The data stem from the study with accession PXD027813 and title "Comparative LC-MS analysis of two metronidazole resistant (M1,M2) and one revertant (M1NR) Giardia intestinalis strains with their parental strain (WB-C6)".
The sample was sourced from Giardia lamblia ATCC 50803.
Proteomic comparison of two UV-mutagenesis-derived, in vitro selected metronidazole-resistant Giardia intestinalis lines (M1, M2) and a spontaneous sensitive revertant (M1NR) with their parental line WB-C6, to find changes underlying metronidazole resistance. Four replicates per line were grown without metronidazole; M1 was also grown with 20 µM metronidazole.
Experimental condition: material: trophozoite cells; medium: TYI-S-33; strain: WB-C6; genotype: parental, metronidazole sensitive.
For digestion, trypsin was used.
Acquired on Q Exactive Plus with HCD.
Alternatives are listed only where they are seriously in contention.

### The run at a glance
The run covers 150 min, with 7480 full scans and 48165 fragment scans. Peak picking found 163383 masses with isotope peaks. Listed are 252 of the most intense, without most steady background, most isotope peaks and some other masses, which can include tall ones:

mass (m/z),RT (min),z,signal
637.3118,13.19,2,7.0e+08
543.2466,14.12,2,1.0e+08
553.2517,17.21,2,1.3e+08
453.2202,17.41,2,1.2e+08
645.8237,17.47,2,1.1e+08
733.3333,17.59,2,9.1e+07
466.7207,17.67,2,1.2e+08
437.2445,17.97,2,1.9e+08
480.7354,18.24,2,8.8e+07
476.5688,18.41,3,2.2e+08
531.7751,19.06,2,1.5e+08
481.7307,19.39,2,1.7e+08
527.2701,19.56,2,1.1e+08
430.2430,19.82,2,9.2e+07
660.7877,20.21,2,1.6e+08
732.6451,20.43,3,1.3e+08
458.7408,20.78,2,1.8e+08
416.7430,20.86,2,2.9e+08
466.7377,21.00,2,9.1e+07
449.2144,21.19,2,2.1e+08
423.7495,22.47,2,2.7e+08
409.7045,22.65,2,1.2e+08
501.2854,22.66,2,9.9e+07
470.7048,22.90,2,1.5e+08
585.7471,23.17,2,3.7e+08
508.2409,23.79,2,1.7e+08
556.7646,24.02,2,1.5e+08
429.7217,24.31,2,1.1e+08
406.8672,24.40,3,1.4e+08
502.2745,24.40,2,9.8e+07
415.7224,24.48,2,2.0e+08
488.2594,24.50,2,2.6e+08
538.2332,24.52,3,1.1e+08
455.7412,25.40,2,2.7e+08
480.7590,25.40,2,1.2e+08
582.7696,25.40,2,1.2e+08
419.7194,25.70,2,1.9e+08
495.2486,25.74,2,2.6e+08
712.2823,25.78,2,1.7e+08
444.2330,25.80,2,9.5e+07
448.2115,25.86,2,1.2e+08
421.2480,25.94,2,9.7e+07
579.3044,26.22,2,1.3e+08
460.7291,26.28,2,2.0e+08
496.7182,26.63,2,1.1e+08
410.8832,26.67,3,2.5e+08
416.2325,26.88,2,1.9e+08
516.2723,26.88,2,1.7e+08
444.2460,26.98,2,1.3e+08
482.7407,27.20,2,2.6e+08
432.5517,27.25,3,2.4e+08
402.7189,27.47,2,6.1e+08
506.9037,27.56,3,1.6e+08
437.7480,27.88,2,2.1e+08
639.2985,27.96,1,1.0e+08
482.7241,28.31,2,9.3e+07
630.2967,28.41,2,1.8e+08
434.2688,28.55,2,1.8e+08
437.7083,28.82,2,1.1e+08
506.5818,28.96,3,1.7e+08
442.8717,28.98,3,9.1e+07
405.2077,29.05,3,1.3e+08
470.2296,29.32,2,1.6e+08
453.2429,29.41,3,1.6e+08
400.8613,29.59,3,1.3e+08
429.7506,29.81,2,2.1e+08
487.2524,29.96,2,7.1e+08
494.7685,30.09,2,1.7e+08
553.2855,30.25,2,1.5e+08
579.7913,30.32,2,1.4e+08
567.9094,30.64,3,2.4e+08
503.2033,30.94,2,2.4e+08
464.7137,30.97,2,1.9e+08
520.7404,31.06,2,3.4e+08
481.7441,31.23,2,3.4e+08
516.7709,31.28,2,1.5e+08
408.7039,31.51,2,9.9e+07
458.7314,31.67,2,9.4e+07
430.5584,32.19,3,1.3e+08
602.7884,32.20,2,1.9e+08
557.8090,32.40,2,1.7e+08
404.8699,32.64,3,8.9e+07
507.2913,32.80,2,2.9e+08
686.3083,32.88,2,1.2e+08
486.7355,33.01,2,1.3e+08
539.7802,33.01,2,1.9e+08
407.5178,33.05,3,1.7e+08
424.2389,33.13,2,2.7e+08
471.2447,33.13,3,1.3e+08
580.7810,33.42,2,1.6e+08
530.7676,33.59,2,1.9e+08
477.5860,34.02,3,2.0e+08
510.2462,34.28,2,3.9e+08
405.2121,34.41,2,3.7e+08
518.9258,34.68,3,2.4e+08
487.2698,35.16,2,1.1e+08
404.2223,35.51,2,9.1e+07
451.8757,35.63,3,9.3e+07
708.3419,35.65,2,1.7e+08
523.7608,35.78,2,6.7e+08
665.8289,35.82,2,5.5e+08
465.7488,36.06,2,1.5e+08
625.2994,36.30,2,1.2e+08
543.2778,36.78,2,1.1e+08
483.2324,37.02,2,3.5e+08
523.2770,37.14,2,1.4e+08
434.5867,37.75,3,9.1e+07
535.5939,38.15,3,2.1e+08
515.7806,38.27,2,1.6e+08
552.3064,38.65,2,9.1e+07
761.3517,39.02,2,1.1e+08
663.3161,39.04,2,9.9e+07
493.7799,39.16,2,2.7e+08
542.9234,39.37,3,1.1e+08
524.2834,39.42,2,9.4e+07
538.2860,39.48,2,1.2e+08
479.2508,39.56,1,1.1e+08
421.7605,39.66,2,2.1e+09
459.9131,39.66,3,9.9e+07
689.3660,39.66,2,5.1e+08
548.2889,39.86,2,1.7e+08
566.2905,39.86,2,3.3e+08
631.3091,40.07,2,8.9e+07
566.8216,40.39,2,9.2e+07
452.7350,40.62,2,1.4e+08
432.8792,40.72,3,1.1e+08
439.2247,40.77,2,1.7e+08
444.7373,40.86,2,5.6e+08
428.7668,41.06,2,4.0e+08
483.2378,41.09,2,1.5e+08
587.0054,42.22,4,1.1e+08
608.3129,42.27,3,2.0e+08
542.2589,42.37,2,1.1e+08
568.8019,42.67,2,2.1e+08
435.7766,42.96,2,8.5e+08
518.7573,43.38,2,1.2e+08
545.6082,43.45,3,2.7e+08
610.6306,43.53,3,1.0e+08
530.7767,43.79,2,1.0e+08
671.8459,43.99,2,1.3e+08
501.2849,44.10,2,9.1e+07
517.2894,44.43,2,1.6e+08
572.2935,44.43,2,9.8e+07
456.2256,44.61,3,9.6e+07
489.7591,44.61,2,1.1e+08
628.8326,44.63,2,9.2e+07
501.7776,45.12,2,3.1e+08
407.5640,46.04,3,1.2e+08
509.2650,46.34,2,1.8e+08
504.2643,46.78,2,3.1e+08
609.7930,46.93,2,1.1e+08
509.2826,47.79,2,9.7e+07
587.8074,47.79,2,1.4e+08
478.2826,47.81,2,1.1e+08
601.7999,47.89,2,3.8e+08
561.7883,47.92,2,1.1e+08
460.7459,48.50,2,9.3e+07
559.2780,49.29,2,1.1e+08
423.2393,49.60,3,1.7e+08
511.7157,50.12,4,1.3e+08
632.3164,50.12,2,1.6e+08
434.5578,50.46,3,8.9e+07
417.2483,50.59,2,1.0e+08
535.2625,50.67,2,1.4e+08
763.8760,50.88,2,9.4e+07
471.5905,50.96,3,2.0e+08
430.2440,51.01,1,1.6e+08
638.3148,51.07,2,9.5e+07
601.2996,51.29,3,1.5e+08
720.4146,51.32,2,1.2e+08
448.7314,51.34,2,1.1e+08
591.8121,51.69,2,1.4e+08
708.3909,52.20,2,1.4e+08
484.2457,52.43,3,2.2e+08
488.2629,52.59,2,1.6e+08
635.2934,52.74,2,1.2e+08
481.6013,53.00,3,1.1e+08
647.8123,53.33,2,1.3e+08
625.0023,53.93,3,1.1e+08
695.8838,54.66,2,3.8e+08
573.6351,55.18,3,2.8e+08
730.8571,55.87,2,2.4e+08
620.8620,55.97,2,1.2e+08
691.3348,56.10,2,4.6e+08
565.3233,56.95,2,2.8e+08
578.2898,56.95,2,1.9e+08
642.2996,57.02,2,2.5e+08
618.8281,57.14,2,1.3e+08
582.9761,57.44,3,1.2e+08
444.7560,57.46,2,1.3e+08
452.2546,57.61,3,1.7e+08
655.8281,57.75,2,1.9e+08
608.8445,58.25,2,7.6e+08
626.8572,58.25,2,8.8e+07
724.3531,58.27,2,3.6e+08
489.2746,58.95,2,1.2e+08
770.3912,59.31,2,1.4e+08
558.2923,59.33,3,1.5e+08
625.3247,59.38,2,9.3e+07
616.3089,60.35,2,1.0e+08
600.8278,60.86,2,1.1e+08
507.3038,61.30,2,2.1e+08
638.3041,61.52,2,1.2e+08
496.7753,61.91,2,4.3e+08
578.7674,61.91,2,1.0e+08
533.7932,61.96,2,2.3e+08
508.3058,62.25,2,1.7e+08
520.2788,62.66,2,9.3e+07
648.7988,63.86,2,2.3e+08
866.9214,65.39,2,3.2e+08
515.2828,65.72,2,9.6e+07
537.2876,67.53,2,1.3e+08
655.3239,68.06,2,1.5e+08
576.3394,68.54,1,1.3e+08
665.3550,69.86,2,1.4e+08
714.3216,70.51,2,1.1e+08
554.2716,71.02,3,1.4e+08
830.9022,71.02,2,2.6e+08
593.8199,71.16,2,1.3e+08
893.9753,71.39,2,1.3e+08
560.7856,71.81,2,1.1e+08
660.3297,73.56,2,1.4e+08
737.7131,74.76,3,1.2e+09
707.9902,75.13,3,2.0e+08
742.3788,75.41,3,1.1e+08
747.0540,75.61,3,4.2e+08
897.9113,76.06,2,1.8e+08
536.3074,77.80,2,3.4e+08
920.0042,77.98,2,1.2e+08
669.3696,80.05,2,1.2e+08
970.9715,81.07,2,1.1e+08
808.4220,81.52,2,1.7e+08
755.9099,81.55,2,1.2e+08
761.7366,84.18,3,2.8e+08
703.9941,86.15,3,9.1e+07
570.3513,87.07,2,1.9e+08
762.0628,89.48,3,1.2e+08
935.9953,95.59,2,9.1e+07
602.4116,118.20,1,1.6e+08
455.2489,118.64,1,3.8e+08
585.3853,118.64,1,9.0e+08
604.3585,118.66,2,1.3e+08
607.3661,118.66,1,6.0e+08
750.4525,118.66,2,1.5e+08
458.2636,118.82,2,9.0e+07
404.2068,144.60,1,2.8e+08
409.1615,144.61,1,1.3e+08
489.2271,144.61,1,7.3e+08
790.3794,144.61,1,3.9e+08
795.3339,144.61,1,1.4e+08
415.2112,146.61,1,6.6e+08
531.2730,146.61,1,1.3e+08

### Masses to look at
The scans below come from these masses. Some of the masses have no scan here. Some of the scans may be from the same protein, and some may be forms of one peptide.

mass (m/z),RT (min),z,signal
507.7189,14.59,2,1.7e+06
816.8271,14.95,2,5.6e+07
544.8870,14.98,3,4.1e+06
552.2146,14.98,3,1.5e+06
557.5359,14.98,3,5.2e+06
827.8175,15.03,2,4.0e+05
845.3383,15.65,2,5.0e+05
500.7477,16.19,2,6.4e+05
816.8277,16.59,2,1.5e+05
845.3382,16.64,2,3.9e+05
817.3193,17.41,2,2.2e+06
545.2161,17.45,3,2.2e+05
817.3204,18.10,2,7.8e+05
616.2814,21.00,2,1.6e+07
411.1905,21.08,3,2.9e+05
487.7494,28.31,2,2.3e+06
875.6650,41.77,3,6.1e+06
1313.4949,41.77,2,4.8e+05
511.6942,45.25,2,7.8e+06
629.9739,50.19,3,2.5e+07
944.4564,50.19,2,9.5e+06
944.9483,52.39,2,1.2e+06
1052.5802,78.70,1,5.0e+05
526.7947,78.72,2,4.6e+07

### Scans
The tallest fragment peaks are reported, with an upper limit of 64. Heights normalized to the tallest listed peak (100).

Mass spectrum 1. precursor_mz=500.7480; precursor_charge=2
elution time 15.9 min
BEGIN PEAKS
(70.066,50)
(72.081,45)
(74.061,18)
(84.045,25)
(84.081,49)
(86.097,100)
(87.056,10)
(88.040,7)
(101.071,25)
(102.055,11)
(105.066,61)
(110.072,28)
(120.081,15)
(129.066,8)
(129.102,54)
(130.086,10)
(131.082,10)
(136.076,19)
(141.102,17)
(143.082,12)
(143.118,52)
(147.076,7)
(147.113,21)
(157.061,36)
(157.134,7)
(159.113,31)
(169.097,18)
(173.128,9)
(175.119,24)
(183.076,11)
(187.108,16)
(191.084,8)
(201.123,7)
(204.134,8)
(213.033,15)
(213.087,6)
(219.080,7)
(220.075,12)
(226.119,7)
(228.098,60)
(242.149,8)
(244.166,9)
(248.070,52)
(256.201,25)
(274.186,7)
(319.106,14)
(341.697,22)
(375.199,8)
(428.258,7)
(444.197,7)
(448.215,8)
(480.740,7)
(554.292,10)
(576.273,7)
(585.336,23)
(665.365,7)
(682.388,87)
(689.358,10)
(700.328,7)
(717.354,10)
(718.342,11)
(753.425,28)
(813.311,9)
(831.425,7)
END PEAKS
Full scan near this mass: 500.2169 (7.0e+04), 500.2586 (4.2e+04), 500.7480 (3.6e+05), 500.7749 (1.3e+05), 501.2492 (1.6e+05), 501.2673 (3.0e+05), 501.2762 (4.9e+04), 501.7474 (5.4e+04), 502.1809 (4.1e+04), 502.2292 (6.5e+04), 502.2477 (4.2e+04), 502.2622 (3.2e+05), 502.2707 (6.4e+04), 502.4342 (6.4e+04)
Interpretation: SC[Carbamidomethyl]APPLNNK [0.99]
Peak identities: 70.066 P immonium | 84.081 K-NH3 immonium | 86.097 L/I immonium | 87.056 N immonium | 129.102 y1-H2O | 130.086 y1-NH3 | 147.113 y1 | 220.075 a2 | 248.070 b2 | 319.106 b3 | 341.697 y6++ | 375.199 y3 | 585.336 y5 | 665.365 y6-NH3 | 682.388 y6 | 753.425 y7

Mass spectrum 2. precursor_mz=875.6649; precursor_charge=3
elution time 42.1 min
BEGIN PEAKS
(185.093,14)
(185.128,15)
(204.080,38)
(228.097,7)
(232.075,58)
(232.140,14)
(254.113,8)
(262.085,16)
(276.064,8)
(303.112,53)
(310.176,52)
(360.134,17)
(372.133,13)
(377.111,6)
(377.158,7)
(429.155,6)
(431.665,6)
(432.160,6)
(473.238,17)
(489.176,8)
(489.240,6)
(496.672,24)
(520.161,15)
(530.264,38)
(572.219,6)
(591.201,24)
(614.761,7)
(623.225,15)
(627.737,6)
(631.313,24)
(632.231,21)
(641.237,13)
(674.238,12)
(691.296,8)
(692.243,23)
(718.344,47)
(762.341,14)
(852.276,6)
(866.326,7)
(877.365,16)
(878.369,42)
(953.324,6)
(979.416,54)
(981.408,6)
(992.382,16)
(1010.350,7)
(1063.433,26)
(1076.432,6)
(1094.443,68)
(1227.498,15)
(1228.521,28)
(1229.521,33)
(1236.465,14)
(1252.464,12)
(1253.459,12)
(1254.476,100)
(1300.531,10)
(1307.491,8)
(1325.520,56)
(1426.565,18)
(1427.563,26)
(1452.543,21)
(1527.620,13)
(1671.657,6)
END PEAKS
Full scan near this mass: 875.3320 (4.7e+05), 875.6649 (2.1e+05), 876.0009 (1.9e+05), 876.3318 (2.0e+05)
Interpretation: C[Carbamidomethyl]AAGC[Carbamidomethyl]ATC[Carbamidomethyl]TGSTTAC[Carbamidomethyl]DTC[Carbamidomethyl]STGYYK picked at isotope +1 [0.99]
Peak identities: 204.080 a2 | 232.075 b2 | 262.085 internal TC[Carbamidomethyl] | 276.064 internal C[Carbamidomethyl]D | 303.112 b3 | 310.176 y2 | 360.134 b4 | 377.111 internal C[Carbamidomethyl]DT | 473.238 y3 | 520.161 b5 | 530.264 y4 | 591.201 b6 | 627.737 y10++ | 631.313 y5 | 674.238 b7-H2O | 692.243 b7 | 718.344 y6 | 852.276 b8 | 878.369 y7 | 953.324 b9 | 979.416 y8 | 1010.350 b10 | 1076.432 y9-H2O | 1094.443 y9 | 1236.465 y10-H2O | 1254.476 y10 | 1307.491 y11-H2O | 1325.520 y11 | 1426.565 y12 | 1427.563 y12 isotope | 1527.620 y13 | 1671.657 y15

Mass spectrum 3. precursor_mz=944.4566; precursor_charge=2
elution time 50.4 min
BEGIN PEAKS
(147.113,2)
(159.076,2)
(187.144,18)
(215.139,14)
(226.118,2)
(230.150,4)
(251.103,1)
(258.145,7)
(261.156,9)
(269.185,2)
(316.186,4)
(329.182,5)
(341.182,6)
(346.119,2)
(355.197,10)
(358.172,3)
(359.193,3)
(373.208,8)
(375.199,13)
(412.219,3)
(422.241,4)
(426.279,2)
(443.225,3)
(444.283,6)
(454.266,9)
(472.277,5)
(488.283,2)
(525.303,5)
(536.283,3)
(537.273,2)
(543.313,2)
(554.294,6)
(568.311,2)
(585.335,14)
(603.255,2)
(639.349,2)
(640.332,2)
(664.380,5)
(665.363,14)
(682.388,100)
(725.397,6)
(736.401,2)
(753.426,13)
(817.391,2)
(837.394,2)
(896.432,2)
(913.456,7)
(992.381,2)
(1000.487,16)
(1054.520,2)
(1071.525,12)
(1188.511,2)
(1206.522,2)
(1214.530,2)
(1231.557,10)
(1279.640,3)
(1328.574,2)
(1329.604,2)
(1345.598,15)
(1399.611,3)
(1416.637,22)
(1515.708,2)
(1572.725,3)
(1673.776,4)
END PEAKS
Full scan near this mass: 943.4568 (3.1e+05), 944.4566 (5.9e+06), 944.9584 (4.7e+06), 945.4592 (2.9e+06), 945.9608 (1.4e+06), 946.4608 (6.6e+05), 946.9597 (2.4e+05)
Against scan 1, the neutral mass is about 887.42 Da heavier. Recurring here: that scan's y1, y3, y5, y6 and y7. Moved by the same mass: scan 1's b3 to 1206.522 (b12 here).
Interpretation: TITGVANC[Carbamidomethyl]ASC[Carbamidomethyl]APPLNNK [0.99]
Peak identities: 147.113 y1 | 159.076 internal TG | 187.144 a2 | 215.139 b2 | 258.145 internal TGV | 261.156 y2 | 316.186 b3 | 329.182 internal TGVA | 346.119 internal ANC[Carbamidomethyl] | 355.197 b4-H2O | 358.172 y3-NH3 | 373.208 b4 | 375.199 y3 | 422.241 internal PPLN | 444.283 a5 | 454.266 b5-H2O | 472.277 b5 | 488.283 y4 | 525.303 b6-H2O | 536.283 internal PPLNN | 543.313 b6 | 568.311 y5-NH3 | 585.335 y5 | 639.349 b7-H2O | 640.332 b7-NH3 | 665.363 y6-NH3 | 682.388 y6 | 736.401 y7-NH3 | 753.426 y7 | 817.391 b8 | 837.394 y16++ | 896.432 y8-NH3 | 913.456 y8 | 1000.487 y9 | 1071.525 y10 | 1188.511 b12-H2O | 1206.522 b12 | 1214.530 y11-NH3 | 1231.557 y11 | 1328.574 y12-NH3 | 1345.598 y12 | 1399.611 y13-NH3 | 1416.637 y13 | 1515.708 y14 | 1572.725 y15 | 1673.776 y16

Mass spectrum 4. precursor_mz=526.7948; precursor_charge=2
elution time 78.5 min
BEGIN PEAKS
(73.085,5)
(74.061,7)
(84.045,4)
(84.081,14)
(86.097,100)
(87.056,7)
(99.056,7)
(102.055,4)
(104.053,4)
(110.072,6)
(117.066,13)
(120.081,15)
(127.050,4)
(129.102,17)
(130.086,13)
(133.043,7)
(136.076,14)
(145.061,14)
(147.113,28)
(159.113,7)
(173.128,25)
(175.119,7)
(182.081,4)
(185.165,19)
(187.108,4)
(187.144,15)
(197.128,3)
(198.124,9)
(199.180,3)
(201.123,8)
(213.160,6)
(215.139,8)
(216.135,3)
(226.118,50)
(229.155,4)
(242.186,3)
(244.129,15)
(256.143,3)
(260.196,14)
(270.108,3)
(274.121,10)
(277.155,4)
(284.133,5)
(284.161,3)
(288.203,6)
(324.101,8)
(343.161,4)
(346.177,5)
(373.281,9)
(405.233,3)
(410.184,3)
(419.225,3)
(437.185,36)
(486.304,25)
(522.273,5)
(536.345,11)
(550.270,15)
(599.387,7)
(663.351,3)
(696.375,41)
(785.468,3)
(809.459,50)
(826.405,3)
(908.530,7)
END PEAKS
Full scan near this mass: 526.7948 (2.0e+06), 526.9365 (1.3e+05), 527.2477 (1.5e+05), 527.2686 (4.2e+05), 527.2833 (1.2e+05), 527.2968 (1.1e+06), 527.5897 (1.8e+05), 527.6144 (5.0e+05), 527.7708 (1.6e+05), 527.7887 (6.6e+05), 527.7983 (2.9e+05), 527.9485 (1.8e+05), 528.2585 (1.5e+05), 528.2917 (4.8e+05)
Interpretation: GSVLC[Carbamidomethyl]YLIK [0.99]
Peak identities: 84.081 K-NH3 immonium | 86.097 L/I immonium | 117.066 a2 | 127.050 b2-H2O | 129.102 y1-H2O | 130.086 y1-NH3 | 133.043 C(cam) immonium | 136.076 Y immonium | 145.061 b2 | 147.113 y1 | 159.113 internal SV-CO | 185.165 internal VL-CO | 187.108 internal SV | 213.160 internal VL | 216.135 a3 | 226.118 b3-H2O | 242.186 y2-H2O | 244.129 b3 | 260.196 y2 | 274.121 internal LC[Carbamidomethyl] | 277.155 internal YL | 324.101 internal C[Carbamidomethyl]Y | 373.281 y3 | 405.233 y6++ | 437.185 internal LC[Carbamidomethyl]Y | 536.345 y4 | 550.270 internal LC[Carbamidomethyl]YL | 696.375 y5 | 809.459 y6 | 908.530 y7
Apparently also in the isolation window: DGPWIPTLR, 2+, precursor 527.79. Ions: 175.119 y1 | 270.108 b3 | 288.203 y2 | 486.304 y4 | 599.387 y5 | 785.468 y6

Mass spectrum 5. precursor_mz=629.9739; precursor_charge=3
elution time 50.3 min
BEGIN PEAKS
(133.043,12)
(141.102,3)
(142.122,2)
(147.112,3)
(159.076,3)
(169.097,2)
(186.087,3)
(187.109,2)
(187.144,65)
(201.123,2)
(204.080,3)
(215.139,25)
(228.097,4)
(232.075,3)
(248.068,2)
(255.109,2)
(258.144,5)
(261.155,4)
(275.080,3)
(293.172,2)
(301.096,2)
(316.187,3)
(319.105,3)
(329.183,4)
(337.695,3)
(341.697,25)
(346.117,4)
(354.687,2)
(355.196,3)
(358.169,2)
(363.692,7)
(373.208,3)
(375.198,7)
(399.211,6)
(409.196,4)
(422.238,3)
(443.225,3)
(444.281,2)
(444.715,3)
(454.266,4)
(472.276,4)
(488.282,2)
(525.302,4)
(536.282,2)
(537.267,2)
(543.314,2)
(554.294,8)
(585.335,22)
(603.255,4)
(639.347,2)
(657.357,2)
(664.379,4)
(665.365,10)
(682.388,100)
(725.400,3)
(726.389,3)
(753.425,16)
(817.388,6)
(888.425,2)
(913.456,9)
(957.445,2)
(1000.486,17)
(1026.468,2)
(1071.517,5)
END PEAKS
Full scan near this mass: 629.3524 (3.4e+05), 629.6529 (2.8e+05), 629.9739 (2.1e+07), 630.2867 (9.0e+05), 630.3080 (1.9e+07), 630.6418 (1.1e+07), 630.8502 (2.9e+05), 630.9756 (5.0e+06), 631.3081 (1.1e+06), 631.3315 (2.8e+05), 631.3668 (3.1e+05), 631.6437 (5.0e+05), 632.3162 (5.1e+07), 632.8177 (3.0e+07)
The same neutral mass as scan 3, at another charge and at about the same time. Recurring here: scan 3's y3, y4, y5, y6, y7, y8, y9 and y10.
Interpretation: TITGVANC[Carbamidomethyl]ASC[Carbamidomethyl]APPLNNK [0.99]
Peak identities: 133.043 C(cam) immonium | 141.102 internal AP-CO | 147.112 y1 | 159.076 internal TG | 169.097 internal AP | 186.087 internal AN | 187.144 a2 | 204.080 internal C[Carbamidomethyl]A-CO | 215.139 b2 | 232.075 internal C[Carbamidomethyl]A | 248.068 internal SC[Carbamidomethyl] | 258.144 internal TGV | 261.155 y2 | 275.080 internal NC[Carbamidomethyl] | 293.172 y5++ | 301.096 internal C[Carbamidomethyl]AS-H2O | 316.187 b3 | 319.105 internal C[Carbamidomethyl]AS | 329.183 internal TGVA | 341.697 y6++ | 346.117 internal ANC[Carbamidomethyl] | 355.196 b4-H2O | 358.169 y3-NH3 | 373.208 b4 | 375.198 y3 | 422.238 internal PPLN | 444.281 a5 | 454.266 b5-H2O | 472.276 b5 | 488.282 y4 | 525.302 b6-H2O | 536.282 internal PPLNN | 543.314 b6 | 585.335 y5 | 639.347 b7-H2O | 657.357 b7 | 665.365 y6-NH3 | 682.388 y6 | 753.425 y7 | 817.388 b8 | 888.425 b9 | 913.456 y8 | 957.445 b10-H2O | 1000.486 y9 | 1071.517 y10

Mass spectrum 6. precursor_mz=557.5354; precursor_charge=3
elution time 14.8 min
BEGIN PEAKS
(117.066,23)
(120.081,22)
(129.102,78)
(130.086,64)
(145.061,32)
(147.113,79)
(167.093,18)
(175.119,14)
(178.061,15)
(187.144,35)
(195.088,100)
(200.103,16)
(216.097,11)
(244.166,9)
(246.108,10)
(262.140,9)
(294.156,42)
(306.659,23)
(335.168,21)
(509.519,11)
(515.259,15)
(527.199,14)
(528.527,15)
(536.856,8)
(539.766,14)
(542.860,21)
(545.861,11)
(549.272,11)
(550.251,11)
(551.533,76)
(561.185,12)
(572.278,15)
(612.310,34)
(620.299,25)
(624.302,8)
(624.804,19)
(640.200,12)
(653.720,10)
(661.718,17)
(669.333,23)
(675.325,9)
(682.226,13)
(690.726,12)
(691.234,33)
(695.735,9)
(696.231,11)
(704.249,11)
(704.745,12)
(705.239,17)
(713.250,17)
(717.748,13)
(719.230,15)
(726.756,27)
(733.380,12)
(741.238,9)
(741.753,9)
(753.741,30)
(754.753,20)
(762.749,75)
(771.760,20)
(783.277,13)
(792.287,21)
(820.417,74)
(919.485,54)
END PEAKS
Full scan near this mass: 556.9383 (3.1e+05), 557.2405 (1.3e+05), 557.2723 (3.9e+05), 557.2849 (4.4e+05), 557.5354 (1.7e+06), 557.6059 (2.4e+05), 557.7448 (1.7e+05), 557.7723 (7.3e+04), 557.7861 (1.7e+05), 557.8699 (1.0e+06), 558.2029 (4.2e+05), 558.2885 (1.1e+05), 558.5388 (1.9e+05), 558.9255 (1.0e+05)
Interpretation: SGTTC[Carbamidomethyl]VSC[Carbamidomethyl]TESNSDK plus a calcium ion in place of two protons (+37.947 Da), site not determined [0.40]
Peak identities: 117.066 a2 | 129.102 y1-H2O | 130.086 y1-NH3 | 145.061 b2 | 147.113 y1 | 246.108 b3 | 262.140 y2 | 509.519 y13+++ | 528.527 y14+++ | 550.251 y5 | 551.533 prec-H2O+++ | 653.720 y11-H2O++ | 704.249 y12-H2O++ | 704.745 y12-H2O++ isotope | 713.250 y12++ | 783.277 y14-H2O++ | 792.287 y14++

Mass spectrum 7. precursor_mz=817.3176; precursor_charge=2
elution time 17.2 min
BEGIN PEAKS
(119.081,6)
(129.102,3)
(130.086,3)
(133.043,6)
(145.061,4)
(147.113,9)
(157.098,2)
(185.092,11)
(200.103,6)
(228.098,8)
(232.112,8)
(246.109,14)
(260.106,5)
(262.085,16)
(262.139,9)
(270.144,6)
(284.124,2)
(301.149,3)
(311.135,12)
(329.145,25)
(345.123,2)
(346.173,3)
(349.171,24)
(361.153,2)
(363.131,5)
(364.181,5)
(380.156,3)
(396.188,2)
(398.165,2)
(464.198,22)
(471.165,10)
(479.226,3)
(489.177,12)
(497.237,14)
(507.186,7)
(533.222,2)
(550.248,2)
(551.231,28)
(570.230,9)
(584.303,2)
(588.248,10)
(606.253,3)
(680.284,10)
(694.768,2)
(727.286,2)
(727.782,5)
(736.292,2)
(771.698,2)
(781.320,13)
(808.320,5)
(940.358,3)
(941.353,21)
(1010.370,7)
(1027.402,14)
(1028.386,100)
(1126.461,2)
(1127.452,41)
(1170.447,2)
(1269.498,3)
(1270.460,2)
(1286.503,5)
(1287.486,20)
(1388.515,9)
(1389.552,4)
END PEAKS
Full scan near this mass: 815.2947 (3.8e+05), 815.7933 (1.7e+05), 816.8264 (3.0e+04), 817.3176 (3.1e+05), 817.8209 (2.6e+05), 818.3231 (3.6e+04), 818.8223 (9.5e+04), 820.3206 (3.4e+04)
Interpretation: SGTTC[Carbamidomethyl]VSC[Carbamidomethyl]TESN[Deamidated]SDK [0.99]
Peak identities: 129.102 y1-H2O | 130.086 y1-NH3 | 133.043 C(cam) immonium | 145.061 b2 | 147.113 y1 | 228.098 b3-H2O | 232.112 internal C[Carbamidomethyl]V-CO | 246.109 b3 | 260.106 internal C[Carbamidomethyl]V | 262.085 internal TC[Carbamidomethyl] | 262.139 y2 | 329.145 b4-H2O | 345.123 internal TTC[Carbamidomethyl]-H2O | 349.171 y3 | 361.153 internal TC[Carbamidomethyl]V | 363.131 internal TTC[Carbamidomethyl] | 464.198 y4 | 489.177 b5-H2O | 507.186 b5 | 533.222 y5-H2O | 551.231 y5 | 588.248 b6-H2O | 606.253 b6 | 694.768 y12++ | 736.292 y13-H2O++ | 781.320 y7 | 808.320 prec-H2O++ | 941.353 y8 | 1010.370 y9-H2O | 1028.386 y9 | 1127.452 y10 | 1170.447 b11 | 1270.460 y11-NH3 | 1287.486 y11

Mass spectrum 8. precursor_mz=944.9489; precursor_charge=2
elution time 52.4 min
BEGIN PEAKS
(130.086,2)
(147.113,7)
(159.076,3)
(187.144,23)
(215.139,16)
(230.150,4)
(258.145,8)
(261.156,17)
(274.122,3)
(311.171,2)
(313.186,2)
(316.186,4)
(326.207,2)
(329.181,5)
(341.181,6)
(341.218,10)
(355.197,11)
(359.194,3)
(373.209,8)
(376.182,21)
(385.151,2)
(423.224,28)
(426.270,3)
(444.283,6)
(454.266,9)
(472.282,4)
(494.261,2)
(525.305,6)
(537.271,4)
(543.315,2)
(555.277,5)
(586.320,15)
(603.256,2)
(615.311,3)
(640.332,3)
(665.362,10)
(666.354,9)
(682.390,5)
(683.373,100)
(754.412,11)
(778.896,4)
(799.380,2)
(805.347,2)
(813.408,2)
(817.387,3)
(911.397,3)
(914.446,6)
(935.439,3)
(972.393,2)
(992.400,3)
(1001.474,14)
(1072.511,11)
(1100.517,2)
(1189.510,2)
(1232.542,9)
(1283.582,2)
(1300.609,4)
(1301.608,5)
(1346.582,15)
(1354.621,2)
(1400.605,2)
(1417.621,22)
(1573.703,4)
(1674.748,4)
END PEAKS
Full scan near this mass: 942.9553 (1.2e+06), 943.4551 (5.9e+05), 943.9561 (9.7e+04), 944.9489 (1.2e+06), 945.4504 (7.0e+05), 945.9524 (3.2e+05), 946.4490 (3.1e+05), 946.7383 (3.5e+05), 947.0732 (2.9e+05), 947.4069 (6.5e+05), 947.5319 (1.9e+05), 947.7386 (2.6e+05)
Against scan 5, this peptide measures about 0.98 Da heavier. Recurring here: that scan's b2, b3, b4, b5, b6, b8, y1 and y2. Shifted by that mass: scan 5's y3 to 376.182, y5 to 586.320, y6 to 683.373, y7 to 754.412, y8 to 914.446.
Interpretation: TITGVANC[Carbamidomethyl]ASC[Carbamidomethyl]APPLN[Deamidated]NK [0.95]
Peak identities: 130.086 y1-NH3 | 147.113 y1 | 159.076 internal TG | 187.144 a2 | 215.139 b2 | 258.145 internal TGV | 261.156 y2 | 316.186 b3 | 329.181 internal TGVA | 355.197 b4-H2O | 373.209 b4 | 376.182 y3 | 423.224 internal PPLN[Deamidated] | 444.283 a5 | 454.266 b5-H2O | 472.282 b5 | 525.305 b6-H2O | 537.271 internal PPLN[Deamidated]N | 543.315 b6 | 586.320 y5 | 640.332 b7-NH3 | 683.373 y6 | 754.412 y7 | 799.380 b8-H2O | 817.387 b8 | 914.446 y8 | 1001.474 y9 | 1072.511 y10 | 1189.510 b12-NH3 | 1232.542 y11 | 1346.582 y12 | 1417.621 y13 | 1573.703 y15 | 1674.748 y16

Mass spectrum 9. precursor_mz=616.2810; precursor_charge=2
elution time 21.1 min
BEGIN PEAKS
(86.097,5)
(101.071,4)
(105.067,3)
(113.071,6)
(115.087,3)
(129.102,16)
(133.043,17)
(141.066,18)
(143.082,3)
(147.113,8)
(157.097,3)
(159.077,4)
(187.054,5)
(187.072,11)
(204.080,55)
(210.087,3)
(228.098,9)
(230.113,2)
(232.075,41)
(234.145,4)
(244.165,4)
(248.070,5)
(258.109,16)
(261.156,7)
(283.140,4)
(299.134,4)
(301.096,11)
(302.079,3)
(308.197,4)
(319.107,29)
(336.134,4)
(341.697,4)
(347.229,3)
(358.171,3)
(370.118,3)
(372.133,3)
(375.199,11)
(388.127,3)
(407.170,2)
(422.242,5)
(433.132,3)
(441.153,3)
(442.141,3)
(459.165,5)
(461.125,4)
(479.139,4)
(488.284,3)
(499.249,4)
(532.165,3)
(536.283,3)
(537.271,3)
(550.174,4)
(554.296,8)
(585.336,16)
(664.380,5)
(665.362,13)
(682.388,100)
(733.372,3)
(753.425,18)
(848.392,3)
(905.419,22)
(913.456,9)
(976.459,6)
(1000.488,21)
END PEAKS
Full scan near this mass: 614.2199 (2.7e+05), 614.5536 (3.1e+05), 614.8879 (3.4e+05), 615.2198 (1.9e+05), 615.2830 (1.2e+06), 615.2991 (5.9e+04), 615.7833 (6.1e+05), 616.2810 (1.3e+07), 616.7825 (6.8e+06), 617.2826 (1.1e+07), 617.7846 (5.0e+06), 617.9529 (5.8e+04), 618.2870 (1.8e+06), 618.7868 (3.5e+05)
Relative to scan 1, the neutral mass is about 231.07 Da heavier. Recurring here: that scan's y1, y3, y5, y6, y6++ and y7. Shifted by that mass: scan 1's b2 to 479.139 (b4 here), b3 to 550.174 (b5 here).
Interpretation: C[Carbamidomethyl]ASC[Carbamidomethyl]APPLNNK [0.99]
Peak identities: 86.097 L/I immonium | 129.102 y1-H2O | 133.043 a1 | 141.066 internal AS-H2O | 147.113 y1 | 159.077 internal AS | 204.080 a2 | 232.075 b2 | 248.070 internal SC[Carbamidomethyl] | 261.156 y2 | 301.096 b3-H2O | 308.197 internal PPL | 319.107 b3 | 341.697 y6++ | 358.171 y3-NH3 | 375.199 y3 | 422.242 internal PPLN | 461.125 b4-H2O | 479.139 b4 | 488.284 y4 | 532.165 b5-H2O | 536.283 internal PPLNN | 550.174 b5 | 585.336 y5 | 665.362 y6-NH3 | 682.388 y6 | 753.425 y7 | 913.456 y8 | 1000.488 y9

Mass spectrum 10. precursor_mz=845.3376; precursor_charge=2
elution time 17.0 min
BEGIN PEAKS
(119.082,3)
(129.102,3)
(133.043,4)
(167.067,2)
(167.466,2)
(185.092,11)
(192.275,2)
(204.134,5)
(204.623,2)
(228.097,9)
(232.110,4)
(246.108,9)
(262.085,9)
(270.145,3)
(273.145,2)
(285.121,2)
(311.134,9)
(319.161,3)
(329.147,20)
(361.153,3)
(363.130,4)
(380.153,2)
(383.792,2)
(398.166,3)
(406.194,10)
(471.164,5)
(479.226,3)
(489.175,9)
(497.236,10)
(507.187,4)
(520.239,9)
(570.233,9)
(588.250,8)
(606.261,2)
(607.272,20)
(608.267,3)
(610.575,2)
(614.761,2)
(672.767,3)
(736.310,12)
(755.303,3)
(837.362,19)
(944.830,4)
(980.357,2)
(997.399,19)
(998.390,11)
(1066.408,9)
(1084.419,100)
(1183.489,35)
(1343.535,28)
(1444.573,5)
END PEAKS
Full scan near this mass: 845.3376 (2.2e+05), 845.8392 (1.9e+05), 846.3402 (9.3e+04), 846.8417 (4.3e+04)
Relative to scan 7, this peptide measures about 56.04 Da heavier. The peaks in common include scan 7's b3, b5 and b6. Moved by the same mass: scan 7's y4 to 520.239, y5 to 607.272, y7 to 837.362, y8 to 997.399, y9 to 1084.419.
Interpretation: SGTTC[Carbamidomethyl]VSC[Carbamidomethyl]TESNSD[Carbamidomethyl]K [0.70]
Peak identities: 129.102 y1-H2O | 133.043 C(cam) immonium | 228.097 b3-H2O | 246.108 b3 | 262.085 internal TC[Carbamidomethyl] | 319.161 y2 | 329.147 b4-H2O | 361.153 internal TC[Carbamidomethyl]V | 406.194 y3 | 489.175 b5-H2O | 507.187 b5 | 520.239 y4 | 588.250 b6-H2O | 606.261 b6 | 607.272 y5 | 736.310 y6 | 837.362 y7 | 980.357 y8-NH3 | 997.399 y8 | 1066.408 y9-H2O | 1084.419 y9 | 1183.489 y10 | 1343.535 y11 | 1444.573 y12

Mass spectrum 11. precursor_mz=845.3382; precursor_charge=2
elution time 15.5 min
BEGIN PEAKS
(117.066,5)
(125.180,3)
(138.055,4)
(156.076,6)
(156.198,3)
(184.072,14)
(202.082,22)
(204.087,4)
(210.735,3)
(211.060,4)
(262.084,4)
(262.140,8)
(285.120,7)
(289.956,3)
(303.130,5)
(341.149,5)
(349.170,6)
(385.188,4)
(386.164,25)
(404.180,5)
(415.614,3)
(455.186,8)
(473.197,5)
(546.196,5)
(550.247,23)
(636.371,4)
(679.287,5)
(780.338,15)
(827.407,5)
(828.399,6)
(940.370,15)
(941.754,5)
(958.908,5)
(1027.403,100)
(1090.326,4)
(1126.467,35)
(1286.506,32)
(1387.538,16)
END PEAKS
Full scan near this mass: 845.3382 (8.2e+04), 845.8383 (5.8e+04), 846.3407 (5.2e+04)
Interpretation: [Carbamidomethyl]-SGTTC[Carbamidomethyl]VSC[Carbamidomethyl]TESNSDK [0.70]
Peak identities: 117.066 a1 | 184.072 b2-H2O | 202.082 b2 | 262.084 internal TC[Carbamidomethyl] | 262.140 y2 | 285.120 b3-H2O | 303.130 b3 | 349.170 y3 | 386.164 b4-H2O | 404.180 b4 | 546.196 b5-H2O | 550.247 y5 | 679.287 y6 | 780.338 y7 | 940.370 y8 | 1027.403 y9 | 1126.467 y10 | 1286.506 y11 | 1387.538 y12

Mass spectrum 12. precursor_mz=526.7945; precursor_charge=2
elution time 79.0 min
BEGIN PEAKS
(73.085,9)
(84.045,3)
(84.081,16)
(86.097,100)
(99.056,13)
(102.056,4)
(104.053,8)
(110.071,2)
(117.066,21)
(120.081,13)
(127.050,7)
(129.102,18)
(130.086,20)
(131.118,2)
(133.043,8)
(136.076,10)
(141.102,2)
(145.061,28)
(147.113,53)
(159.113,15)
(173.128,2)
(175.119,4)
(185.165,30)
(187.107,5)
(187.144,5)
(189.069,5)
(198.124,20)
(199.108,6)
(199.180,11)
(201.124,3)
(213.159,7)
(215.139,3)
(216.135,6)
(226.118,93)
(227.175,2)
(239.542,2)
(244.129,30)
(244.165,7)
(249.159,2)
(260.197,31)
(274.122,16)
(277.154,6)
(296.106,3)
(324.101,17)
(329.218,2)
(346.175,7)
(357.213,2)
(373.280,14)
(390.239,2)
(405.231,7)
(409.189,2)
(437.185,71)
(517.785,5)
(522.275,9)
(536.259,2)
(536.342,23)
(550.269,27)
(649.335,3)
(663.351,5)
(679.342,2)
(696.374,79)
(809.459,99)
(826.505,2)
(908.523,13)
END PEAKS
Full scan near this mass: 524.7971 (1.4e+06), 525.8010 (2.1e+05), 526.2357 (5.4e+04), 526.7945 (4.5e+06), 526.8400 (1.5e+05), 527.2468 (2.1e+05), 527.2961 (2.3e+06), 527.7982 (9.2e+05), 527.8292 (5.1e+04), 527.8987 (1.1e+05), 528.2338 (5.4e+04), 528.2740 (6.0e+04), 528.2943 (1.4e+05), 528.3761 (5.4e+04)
The same precursor as scan 4. Shared peaks include scan 4's y1, y2, y3, y4, y5, y6, y6++ and y7.
Interpretation: GSVLC[Carbamidomethyl]YLIK [0.99]
Peak identities: 84.081 K-NH3 immonium | 86.097 L/I immonium | 117.066 a2 | 127.050 b2-H2O | 129.102 y1-H2O | 130.086 y1-NH3 | 133.043 C(cam) immonium | 136.076 Y immonium | 145.061 b2 | 147.113 y1 | 159.113 internal SV-CO | 185.165 internal VL-CO | 187.107 internal SV | 199.180 internal LI-CO | 213.159 internal VL | 216.135 a3 | 226.118 b3-H2O | 227.175 internal LI | 244.129 b3 | 249.159 internal YL-CO | 260.197 y2 | 274.122 internal LC[Carbamidomethyl] | 277.154 internal YL | 296.106 internal C[Carbamidomethyl]Y-CO | 324.101 internal C[Carbamidomethyl]Y | 329.218 a4 | 357.213 b4 | 373.280 y3 | 390.239 internal YLI | 405.231 y6++ | 437.185 internal LC[Carbamidomethyl]Y | 517.785 prec-H2O++ | 536.342 y4 | 550.269 internal LC[Carbamidomethyl]YL | 679.342 y5-NH3 | 696.374 y5 | 809.459 y6 | 908.523 y7

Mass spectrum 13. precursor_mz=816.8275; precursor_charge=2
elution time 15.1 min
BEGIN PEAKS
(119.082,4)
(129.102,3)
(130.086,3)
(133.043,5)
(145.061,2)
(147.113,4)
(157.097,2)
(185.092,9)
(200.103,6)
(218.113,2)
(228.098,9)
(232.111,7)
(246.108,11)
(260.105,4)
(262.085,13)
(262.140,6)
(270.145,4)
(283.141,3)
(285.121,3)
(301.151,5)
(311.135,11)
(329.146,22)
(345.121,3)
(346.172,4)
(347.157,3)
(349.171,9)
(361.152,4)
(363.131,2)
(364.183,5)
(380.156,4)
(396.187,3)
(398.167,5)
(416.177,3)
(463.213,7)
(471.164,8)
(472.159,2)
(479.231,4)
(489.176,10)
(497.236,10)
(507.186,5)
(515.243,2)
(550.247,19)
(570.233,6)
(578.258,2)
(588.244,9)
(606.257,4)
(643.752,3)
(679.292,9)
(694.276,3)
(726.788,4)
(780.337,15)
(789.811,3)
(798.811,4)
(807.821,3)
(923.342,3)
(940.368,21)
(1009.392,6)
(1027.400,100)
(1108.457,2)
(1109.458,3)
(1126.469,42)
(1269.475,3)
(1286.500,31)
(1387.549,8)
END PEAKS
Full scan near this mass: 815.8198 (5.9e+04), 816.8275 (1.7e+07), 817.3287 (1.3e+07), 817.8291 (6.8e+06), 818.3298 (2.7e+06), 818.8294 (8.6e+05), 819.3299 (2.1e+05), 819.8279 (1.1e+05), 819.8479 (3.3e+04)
Against scan 7, the neutral mass is about 0.98 Da lighter. Shared peaks include scan 7's b2, b3, b5, b6, y1, y2 and y3. Moved by the same mass: scan 7's y4 to 463.213, y5 to 550.247, y7 to 780.337, y8 to 940.368, y9 to 1027.400.
Interpretation: SGTTC[Carbamidomethyl]VSC[Carbamidomethyl]TESNSDK [0.99]
Peak identities: 129.102 y1-H2O | 130.086 y1-NH3 | 133.043 C(cam) immonium | 145.061 b2 | 147.113 y1 | 218.113 a3 | 228.098 b3-H2O | 232.111 internal C[Carbamidomethyl]V-CO | 246.108 b3 | 260.105 internal C[Carbamidomethyl]V | 262.085 internal TC[Carbamidomethyl] | 262.140 y2 | 329.146 b4-H2O | 345.121 internal TTC[Carbamidomethyl]-H2O | 347.157 b4 | 349.171 y3 | 361.152 internal TC[Carbamidomethyl]V | 363.131 internal TTC[Carbamidomethyl] | 463.213 y4 | 489.176 b5-H2O | 507.186 b5 | 550.247 y5 | 578.258 a6 | 588.244 b6-H2O | 606.257 b6 | 643.752 y11++ | 679.292 y6 | 694.276 y12++ | 780.337 y7 | 807.821 prec-H2O++ | 923.342 y8-NH3 | 940.368 y8 | 1009.392 y9-H2O | 1027.400 y9 | 1108.457 y10-H2O | 1109.458 y10-H2O isotope | 1126.469 y10 | 1269.475 y11-NH3 | 1286.500 y11 | 1387.549 y12

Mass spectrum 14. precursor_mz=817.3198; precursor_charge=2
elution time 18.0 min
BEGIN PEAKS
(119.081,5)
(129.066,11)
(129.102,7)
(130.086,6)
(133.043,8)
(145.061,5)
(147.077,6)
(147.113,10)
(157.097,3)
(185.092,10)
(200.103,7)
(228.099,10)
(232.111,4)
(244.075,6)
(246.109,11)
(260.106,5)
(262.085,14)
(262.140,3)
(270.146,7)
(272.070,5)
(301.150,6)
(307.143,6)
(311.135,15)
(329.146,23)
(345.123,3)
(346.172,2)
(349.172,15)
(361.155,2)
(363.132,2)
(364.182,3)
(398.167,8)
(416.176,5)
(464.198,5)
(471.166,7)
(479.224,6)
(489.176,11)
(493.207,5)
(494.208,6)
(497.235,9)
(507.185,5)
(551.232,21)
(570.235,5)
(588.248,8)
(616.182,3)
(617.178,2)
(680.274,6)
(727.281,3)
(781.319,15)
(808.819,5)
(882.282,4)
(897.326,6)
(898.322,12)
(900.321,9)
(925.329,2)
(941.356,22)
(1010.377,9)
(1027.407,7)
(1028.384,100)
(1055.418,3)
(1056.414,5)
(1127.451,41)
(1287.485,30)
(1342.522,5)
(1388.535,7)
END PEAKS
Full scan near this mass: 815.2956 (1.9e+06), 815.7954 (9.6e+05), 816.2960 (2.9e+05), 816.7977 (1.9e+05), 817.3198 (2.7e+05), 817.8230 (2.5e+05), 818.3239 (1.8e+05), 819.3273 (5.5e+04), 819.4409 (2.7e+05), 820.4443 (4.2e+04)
The same precursor as scan 7. Shared peaks include scan 7's y3, y4, y5, y7, y8, y9, y10 and y11.
Interpretation: SGTTC[Carbamidomethyl]VSC[Carbamidomethyl]TESN[Deamidated]SDK [0.99]
Peak identities: 129.102 y1-H2O | 130.086 y1-NH3 | 133.043 C(cam) immonium | 145.061 b2 | 147.113 y1 | 228.099 b3-H2O | 232.111 internal C[Carbamidomethyl]V-CO | 244.075 internal TC[Carbamidomethyl]-H2O | 246.109 b3 | 260.106 internal C[Carbamidomethyl]V | 262.085 internal TC[Carbamidomethyl] | 262.140 y2 | 329.146 b4-H2O | 345.123 internal TTC[Carbamidomethyl]-H2O | 349.172 y3 | 361.155 internal TC[Carbamidomethyl]V | 363.132 internal TTC[Carbamidomethyl] | 464.198 y4 | 489.176 b5-H2O | 507.185 b5 | 551.232 y5 | 588.248 b6-H2O | 680.274 y6 | 781.319 y7 | 941.356 y8 | 1010.377 y9-H2O | 1028.384 y9 | 1127.451 y10 | 1287.485 y11 | 1388.535 y12

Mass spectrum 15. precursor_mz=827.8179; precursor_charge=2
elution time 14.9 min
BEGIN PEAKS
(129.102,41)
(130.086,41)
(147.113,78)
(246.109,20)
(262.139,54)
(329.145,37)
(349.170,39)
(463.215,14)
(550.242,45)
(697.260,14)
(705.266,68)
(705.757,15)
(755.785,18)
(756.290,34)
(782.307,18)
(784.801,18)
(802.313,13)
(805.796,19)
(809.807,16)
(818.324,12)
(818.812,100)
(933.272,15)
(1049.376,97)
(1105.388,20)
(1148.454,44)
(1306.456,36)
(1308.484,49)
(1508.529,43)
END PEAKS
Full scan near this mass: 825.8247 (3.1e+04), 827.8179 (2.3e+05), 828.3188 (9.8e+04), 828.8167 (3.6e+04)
Relative to scan 13, this peptide measures about 21.98 Da heavier. Recurring here: that scan's b3, y1, y2, y3, y4 and y5. Shifted by that mass, divided by the ion's charge: scan 13's y7 to 802.313, y9 to 1049.376, y10 to 1148.454, y11 to 1308.484, y12++ to 705.266.
Interpretation: SGTTC[Carbamidomethyl]VSC[Carbamidomethyl]TESNSDK with a sodium ion in place of a proton (+21.982 Da) (unlocalised) [0.90]
Peak identities: 129.102 y1-H2O | 130.086 y1-NH3 | 147.113 y1 | 246.109 b3 | 262.139 y2 | 329.145 b4-H2O | 349.170 y3 | 463.215 y4 | 550.242 y5 | 705.266 y12++ | 755.785 y13++ | 802.313 y7 | 818.812 prec-H2O++ | 1049.376 y9 | 1105.388 b10 | 1148.454 y10 | 1306.456 b12 | 1308.484 y11 | 1508.529 b14

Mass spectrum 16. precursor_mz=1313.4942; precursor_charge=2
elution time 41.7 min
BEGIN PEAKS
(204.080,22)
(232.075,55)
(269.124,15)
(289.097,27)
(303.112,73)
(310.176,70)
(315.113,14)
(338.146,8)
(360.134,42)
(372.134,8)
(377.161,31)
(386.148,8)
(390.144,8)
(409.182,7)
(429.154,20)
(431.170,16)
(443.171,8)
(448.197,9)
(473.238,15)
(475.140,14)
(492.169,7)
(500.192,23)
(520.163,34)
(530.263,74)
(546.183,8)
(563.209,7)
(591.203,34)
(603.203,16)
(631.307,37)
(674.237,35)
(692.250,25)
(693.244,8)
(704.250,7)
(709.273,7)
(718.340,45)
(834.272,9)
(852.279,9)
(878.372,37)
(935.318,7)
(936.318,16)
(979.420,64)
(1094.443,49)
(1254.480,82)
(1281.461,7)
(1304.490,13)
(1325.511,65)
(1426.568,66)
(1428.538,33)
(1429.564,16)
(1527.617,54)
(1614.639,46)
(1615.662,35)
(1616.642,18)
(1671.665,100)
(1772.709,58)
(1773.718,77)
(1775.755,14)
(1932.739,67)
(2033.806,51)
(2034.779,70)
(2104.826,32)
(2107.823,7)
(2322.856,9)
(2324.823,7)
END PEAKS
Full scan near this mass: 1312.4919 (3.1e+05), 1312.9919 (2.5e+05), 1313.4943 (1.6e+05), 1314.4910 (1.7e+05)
Interpretation: C[Carbamidomethyl]AAGC[Carbamidomethyl]ATC[Carbamidomethyl]TGSTTAC[Carbamidomethyl]DTC[Carbamidomethyl]STGYYK picked at isotope +2 [0.99]
Peak identities: 204.080 a2 | 232.075 b2 | 289.097 internal AGC[Carbamidomethyl] | 303.112 b3 | 310.176 y2 | 360.134 b4 | 390.144 internal GC[Carbamidomethyl]AT | 473.238 y3 | 492.169 a5 | 520.163 b5 | 530.263 y4 | 563.209 a6 | 591.203 b6 | 631.307 y5 | 674.237 b7-H2O | 692.250 b7 | 718.340 y6 | 834.272 b8-H2O | 852.279 b8 | 878.372 y7 | 935.318 b9-H2O | 936.318 b9-H2O isotope | 979.420 y8 | 1094.443 y9 | 1254.480 y10 | 1281.461 b13-H2O | 1325.511 y11 | 1426.568 y12 | 1527.617 y13 | 1614.639 y14 | 1671.665 y15 | 1772.709 y16 | 1773.718 y16 isotope | 1932.739 y17 | 2033.806 y18 | 2104.826 y19

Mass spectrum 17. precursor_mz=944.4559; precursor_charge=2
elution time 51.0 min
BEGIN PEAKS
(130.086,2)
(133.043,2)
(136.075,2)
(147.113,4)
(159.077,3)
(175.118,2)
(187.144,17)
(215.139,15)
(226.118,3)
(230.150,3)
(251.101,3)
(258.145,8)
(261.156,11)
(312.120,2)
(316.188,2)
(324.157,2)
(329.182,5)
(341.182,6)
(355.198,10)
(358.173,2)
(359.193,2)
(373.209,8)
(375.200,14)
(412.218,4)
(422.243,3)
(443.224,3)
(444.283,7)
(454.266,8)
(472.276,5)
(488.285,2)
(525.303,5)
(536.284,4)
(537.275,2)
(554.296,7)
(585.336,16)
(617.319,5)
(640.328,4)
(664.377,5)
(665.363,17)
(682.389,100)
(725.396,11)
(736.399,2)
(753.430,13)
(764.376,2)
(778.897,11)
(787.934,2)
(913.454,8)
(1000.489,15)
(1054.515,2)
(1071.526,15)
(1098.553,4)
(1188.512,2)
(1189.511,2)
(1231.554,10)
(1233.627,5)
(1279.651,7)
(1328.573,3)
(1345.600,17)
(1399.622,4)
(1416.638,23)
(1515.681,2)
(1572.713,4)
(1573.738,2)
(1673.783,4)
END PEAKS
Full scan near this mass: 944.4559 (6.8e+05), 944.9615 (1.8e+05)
Same precursor as scan 3. Shared peaks include that scan's y7, y8, y9, y10, y11, y12, y13 and y16.
Interpretation: TITGVANC[Carbamidomethyl]ASC[Carbamidomethyl]APPLNNK [0.99]
Peak identities: 130.086 y1-NH3 | 133.043 C(cam) immonium | 147.113 y1 | 159.077 internal TG | 187.144 a2 | 215.139 b2 | 258.145 internal TGV | 261.156 y2 | 316.188 b3 | 329.182 internal TGVA | 355.198 b4-H2O | 358.173 y3-NH3 | 373.209 b4 | 375.200 y3 | 422.243 internal PPLN | 444.283 a5 | 454.266 b5-H2O | 472.276 b5 | 488.285 y4 | 525.303 b6-H2O | 536.284 internal PPLNN | 585.336 y5 | 640.328 b7-NH3 | 665.363 y6-NH3 | 682.389 y6 | 736.399 y7-NH3 | 753.430 y7 | 913.454 y8 | 1000.489 y9 | 1071.526 y10 | 1188.512 b12-H2O | 1189.511 b12-H2O isotope | 1231.554 y11 | 1328.573 y12-NH3 | 1345.600 y12 | 1399.622 y13-NH3 | 1416.638 y13 | 1673.783 y16

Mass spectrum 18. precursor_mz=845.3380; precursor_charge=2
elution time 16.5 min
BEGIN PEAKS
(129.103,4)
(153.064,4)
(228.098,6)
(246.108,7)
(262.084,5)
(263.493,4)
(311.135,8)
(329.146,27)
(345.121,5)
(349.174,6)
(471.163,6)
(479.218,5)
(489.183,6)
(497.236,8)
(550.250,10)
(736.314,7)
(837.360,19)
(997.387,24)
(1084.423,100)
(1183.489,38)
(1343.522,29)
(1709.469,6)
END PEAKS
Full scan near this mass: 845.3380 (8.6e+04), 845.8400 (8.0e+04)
Compared with scan 13, the neutral mass is about 57.02 Da heavier. Recurring here: scan 13's b3, y3 and y5. Moved by the same mass: that scan's y6 to 736.314, y7 to 837.360, y8 to 997.387, y9 to 1084.423, y10 to 1183.489.
Interpretation: SGTTC[Carbamidomethyl]VSC[Carbamidomethyl]TE[Carbamidomethyl]SNSDK [0.85]
Peak identities: 129.103 y1-H2O | 228.098 b3-H2O | 246.108 b3 | 262.084 internal TC[Carbamidomethyl] | 329.146 b4-H2O | 349.174 y3 | 489.183 b5-H2O | 550.250 y5 | 736.314 y6 | 837.360 y7 | 997.387 y8 | 1084.423 y9 | 1183.489 y10 | 1343.522 y11

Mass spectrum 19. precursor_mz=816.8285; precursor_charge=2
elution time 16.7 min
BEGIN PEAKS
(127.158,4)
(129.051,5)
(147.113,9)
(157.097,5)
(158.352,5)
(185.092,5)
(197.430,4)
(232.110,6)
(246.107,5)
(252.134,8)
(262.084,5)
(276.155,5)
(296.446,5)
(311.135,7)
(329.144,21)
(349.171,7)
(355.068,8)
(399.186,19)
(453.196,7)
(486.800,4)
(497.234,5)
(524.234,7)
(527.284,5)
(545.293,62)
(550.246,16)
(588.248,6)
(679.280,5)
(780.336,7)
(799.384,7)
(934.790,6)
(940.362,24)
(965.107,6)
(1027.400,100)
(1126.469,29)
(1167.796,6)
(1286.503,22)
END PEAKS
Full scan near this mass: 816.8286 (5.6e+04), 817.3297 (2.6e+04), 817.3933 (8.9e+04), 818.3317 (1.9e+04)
Same precursor as scan 13, but 2 min later. Shared peaks include scan 13's y3, y5, y6, y7, y8, y9, y10 and y11.
Interpretation: SGTTC[Carbamidomethyl]VSC[Carbamidomethyl]TESNSDK [0.99]
Peak identities: 147.113 y1 | 246.107 b3 | 262.084 internal TC[Carbamidomethyl] | 329.144 b4-H2O | 349.171 y3 | 550.246 y5 | 588.248 b6-H2O | 679.280 y6 | 780.336 y7 | 940.362 y8 | 1027.400 y9 | 1126.469 y10 | 1286.503 y11

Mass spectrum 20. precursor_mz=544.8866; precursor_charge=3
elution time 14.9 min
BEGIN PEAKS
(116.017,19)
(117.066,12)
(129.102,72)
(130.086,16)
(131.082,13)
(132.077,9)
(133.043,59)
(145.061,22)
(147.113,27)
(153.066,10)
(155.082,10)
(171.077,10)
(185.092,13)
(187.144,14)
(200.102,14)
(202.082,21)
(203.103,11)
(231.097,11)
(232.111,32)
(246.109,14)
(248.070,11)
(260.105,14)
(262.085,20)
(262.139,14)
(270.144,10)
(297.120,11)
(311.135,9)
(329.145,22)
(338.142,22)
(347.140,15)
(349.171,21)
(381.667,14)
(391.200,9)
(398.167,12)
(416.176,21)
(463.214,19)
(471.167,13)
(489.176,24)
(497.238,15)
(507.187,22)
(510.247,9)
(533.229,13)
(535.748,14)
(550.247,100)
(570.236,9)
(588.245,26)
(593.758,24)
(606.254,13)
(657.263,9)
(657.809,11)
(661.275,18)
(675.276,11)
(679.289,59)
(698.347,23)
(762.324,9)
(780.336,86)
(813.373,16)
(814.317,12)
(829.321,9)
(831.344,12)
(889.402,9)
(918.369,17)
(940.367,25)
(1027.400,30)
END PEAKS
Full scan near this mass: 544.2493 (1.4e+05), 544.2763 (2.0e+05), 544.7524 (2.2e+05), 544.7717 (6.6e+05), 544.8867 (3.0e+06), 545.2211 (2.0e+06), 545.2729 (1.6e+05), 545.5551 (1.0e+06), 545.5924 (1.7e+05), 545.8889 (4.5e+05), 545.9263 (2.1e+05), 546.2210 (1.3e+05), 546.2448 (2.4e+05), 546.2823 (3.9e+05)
The same neutral mass as scan 13, in a different charge state and at about the same time. Shared peaks include that scan's y2, y3, y4, y5, y6, y7, y8 and y9.
Interpretation: SGTTC[Carbamidomethyl]VSC[Carbamidomethyl]TESNSDK [0.99]
Peak identities: 117.066 a2 | 129.102 y1-H2O | 130.086 y1-NH3 | 133.043 C(cam) immonium | 145.061 b2 | 147.113 y1 | 185.092 internal TT-H2O | 202.082 internal SN | 203.103 internal TT | 231.097 internal TE | 232.111 y4++ | 246.109 b3 | 248.070 internal SC[Carbamidomethyl] | 260.105 internal C[Carbamidomethyl]V | 262.085 internal TC[Carbamidomethyl] | 262.139 y2 | 329.145 b4-H2O | 347.140 internal C[Carbamidomethyl]VS | 349.171 y3 | 381.667 y7-H2O++ | 463.214 y4 | 489.176 b5-H2O | 507.187 b5 | 550.247 y5 | 588.245 b6-H2O | 606.254 b6 | 661.275 y6-H2O | 675.276 b7-H2O | 679.289 y6 | 762.324 y7-H2O | 780.336 y7 | 940.367 y8 | 1027.400 y9

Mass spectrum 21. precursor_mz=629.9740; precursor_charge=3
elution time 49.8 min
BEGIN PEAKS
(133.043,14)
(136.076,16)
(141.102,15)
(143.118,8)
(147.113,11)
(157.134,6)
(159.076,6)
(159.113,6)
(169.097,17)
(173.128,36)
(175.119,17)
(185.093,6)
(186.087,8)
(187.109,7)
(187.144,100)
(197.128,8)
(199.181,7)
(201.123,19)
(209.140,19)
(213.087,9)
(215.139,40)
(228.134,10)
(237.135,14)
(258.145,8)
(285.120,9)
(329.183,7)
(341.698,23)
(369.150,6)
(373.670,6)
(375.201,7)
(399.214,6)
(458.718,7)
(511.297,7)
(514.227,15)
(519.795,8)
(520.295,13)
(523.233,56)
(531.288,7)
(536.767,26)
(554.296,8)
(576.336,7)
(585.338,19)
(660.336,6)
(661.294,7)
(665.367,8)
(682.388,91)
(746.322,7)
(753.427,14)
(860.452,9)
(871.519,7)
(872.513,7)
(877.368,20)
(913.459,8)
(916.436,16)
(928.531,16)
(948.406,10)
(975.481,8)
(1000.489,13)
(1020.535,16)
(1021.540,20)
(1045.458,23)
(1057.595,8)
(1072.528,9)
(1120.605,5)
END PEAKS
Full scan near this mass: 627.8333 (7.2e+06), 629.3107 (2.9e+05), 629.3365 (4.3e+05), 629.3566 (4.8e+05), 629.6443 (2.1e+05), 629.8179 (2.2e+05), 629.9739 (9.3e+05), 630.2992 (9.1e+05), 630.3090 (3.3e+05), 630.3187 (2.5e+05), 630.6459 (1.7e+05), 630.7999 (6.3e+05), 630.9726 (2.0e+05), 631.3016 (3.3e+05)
The same precursor as scan 5. Shared peaks include scan 5's y1, y3, y5, y6, y6++, y7, y8 and y9.
Interpretation: TITGVANC[Carbamidomethyl]ASC[Carbamidomethyl]APPLNNK [0.90]
Peak identities: 133.043 C(cam) immonium | 147.113 y1 | 187.144 a2 | 197.128 b2-H2O | 215.139 b2 | 228.134 internal GVA | 258.145 internal TGV | 329.183 internal TGVA | 341.698 y6++ | 375.201 y3 | 585.338 y5 | 665.367 y6-NH3 | 682.388 y6 | 753.427 y7 | 913.459 y8 | 1000.489 y9

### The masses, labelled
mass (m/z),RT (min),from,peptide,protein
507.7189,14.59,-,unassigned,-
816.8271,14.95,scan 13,SGTTC[Carbamidomethyl]VSC[Carbamidomethyl]TESNSDK,VSP with INR (A0A644F893)
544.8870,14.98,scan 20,SGTTC[Carbamidomethyl]VSC[Carbamidomethyl]TESNSDK,VSP with INR (A0A644F893)
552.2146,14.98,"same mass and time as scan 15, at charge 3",SGTTC[Carbamidomethyl]VSC[Carbamidomethyl]TESNSDK with a sodium ion in place of a proton (+21.982 Da); the site is not settled,VSP with INR (A0A644F893)
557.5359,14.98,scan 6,"SGTTC[Carbamidomethyl]VSC[Carbamidomethyl]TESNSDK, carrying a calcium ion in place of two protons (+37.947 Da) at an undetermined site (only a guess)","VSP with INR (A0A644F893), if the peptide is right"
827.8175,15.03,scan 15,"SGTTC[Carbamidomethyl]VSC[Carbamidomethyl]TESNSDK, carrying a sodium ion in place of a proton (+21.982 Da) at an undetermined site",VSP with INR (A0A644F893)
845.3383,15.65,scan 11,[Carbamidomethyl]-SGTTC[Carbamidomethyl]VSC[Carbamidomethyl]TESNSDK (uncertain),"VSP with INR (A0A644F893), if the peptide is right"
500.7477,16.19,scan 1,SC[Carbamidomethyl]APPLNNK,VSP with INR (A0A644F893)
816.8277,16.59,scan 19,SGTTC[Carbamidomethyl]VSC[Carbamidomethyl]TESNSDK,VSP with INR (A0A644F893)
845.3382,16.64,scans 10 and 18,SGTTC[Carbamidomethyl]VSC[Carbamidomethyl]TE[Carbamidomethyl]SNSDK,VSP with INR (A0A644F893)
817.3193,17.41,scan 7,SGTTC[Carbamidomethyl]VSC[Carbamidomethyl]TESN[Deamidated]SDK,VSP with INR (A0A644F893)
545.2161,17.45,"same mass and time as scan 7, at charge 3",SGTTC[Carbamidomethyl]VSC[Carbamidomethyl]TESN[Deamidated]SDK,VSP with INR (A0A644F893)
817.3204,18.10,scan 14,SGTTC[Carbamidomethyl]VSC[Carbamidomethyl]TESN[Deamidated]SDK,VSP with INR (A0A644F893)
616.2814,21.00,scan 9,C[Carbamidomethyl]ASC[Carbamidomethyl]APPLNNK,VSP with INR (A0A644F893)
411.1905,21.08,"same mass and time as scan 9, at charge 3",C[Carbamidomethyl]ASC[Carbamidomethyl]APPLNNK,VSP with INR (A0A644F893)
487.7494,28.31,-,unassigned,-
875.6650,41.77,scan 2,C[Carbamidomethyl]AAGC[Carbamidomethyl]ATC[Carbamidomethyl]TGSTTAC[Carbamidomethyl]DTC[Carbamidomethyl]STGYYK picked at isotope +1,VSP with INR (A0A644F893)
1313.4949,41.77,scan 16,C[Carbamidomethyl]AAGC[Carbamidomethyl]ATC[Carbamidomethyl]TGSTTAC[Carbamidomethyl]DTC[Carbamidomethyl]STGYYK picked at isotope +2,VSP with INR (A0A644F893)
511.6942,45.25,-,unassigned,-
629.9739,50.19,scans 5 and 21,TITGVANC[Carbamidomethyl]ASC[Carbamidomethyl]APPLNNK,VSP with INR (A0A644F893)
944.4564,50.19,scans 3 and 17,TITGVANC[Carbamidomethyl]ASC[Carbamidomethyl]APPLNNK,VSP with INR (A0A644F893)
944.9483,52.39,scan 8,TITGVANC[Carbamidomethyl]ASC[Carbamidomethyl]APPLN[Deamidated]NK,VSP with INR (A0A644F893)
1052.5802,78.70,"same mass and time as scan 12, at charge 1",GSVLC[Carbamidomethyl]YLIK,VSP with INR (A0A644F893)
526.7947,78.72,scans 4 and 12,GSVLC[Carbamidomethyl]YLIK,VSP with INR (A0A644F893)

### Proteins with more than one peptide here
- Scans 1, 2, 3, 4, 5, 7, 8, 9, 12, 13, 14, 15, 16, 17, 18, 19, 20 and 21: 6 peptides of VSP with INR (GL50803_0014586, A0A644F893). These scans cover residues 611-676 of its 719 residues. Scans 6, 10 and 11 may belong here too.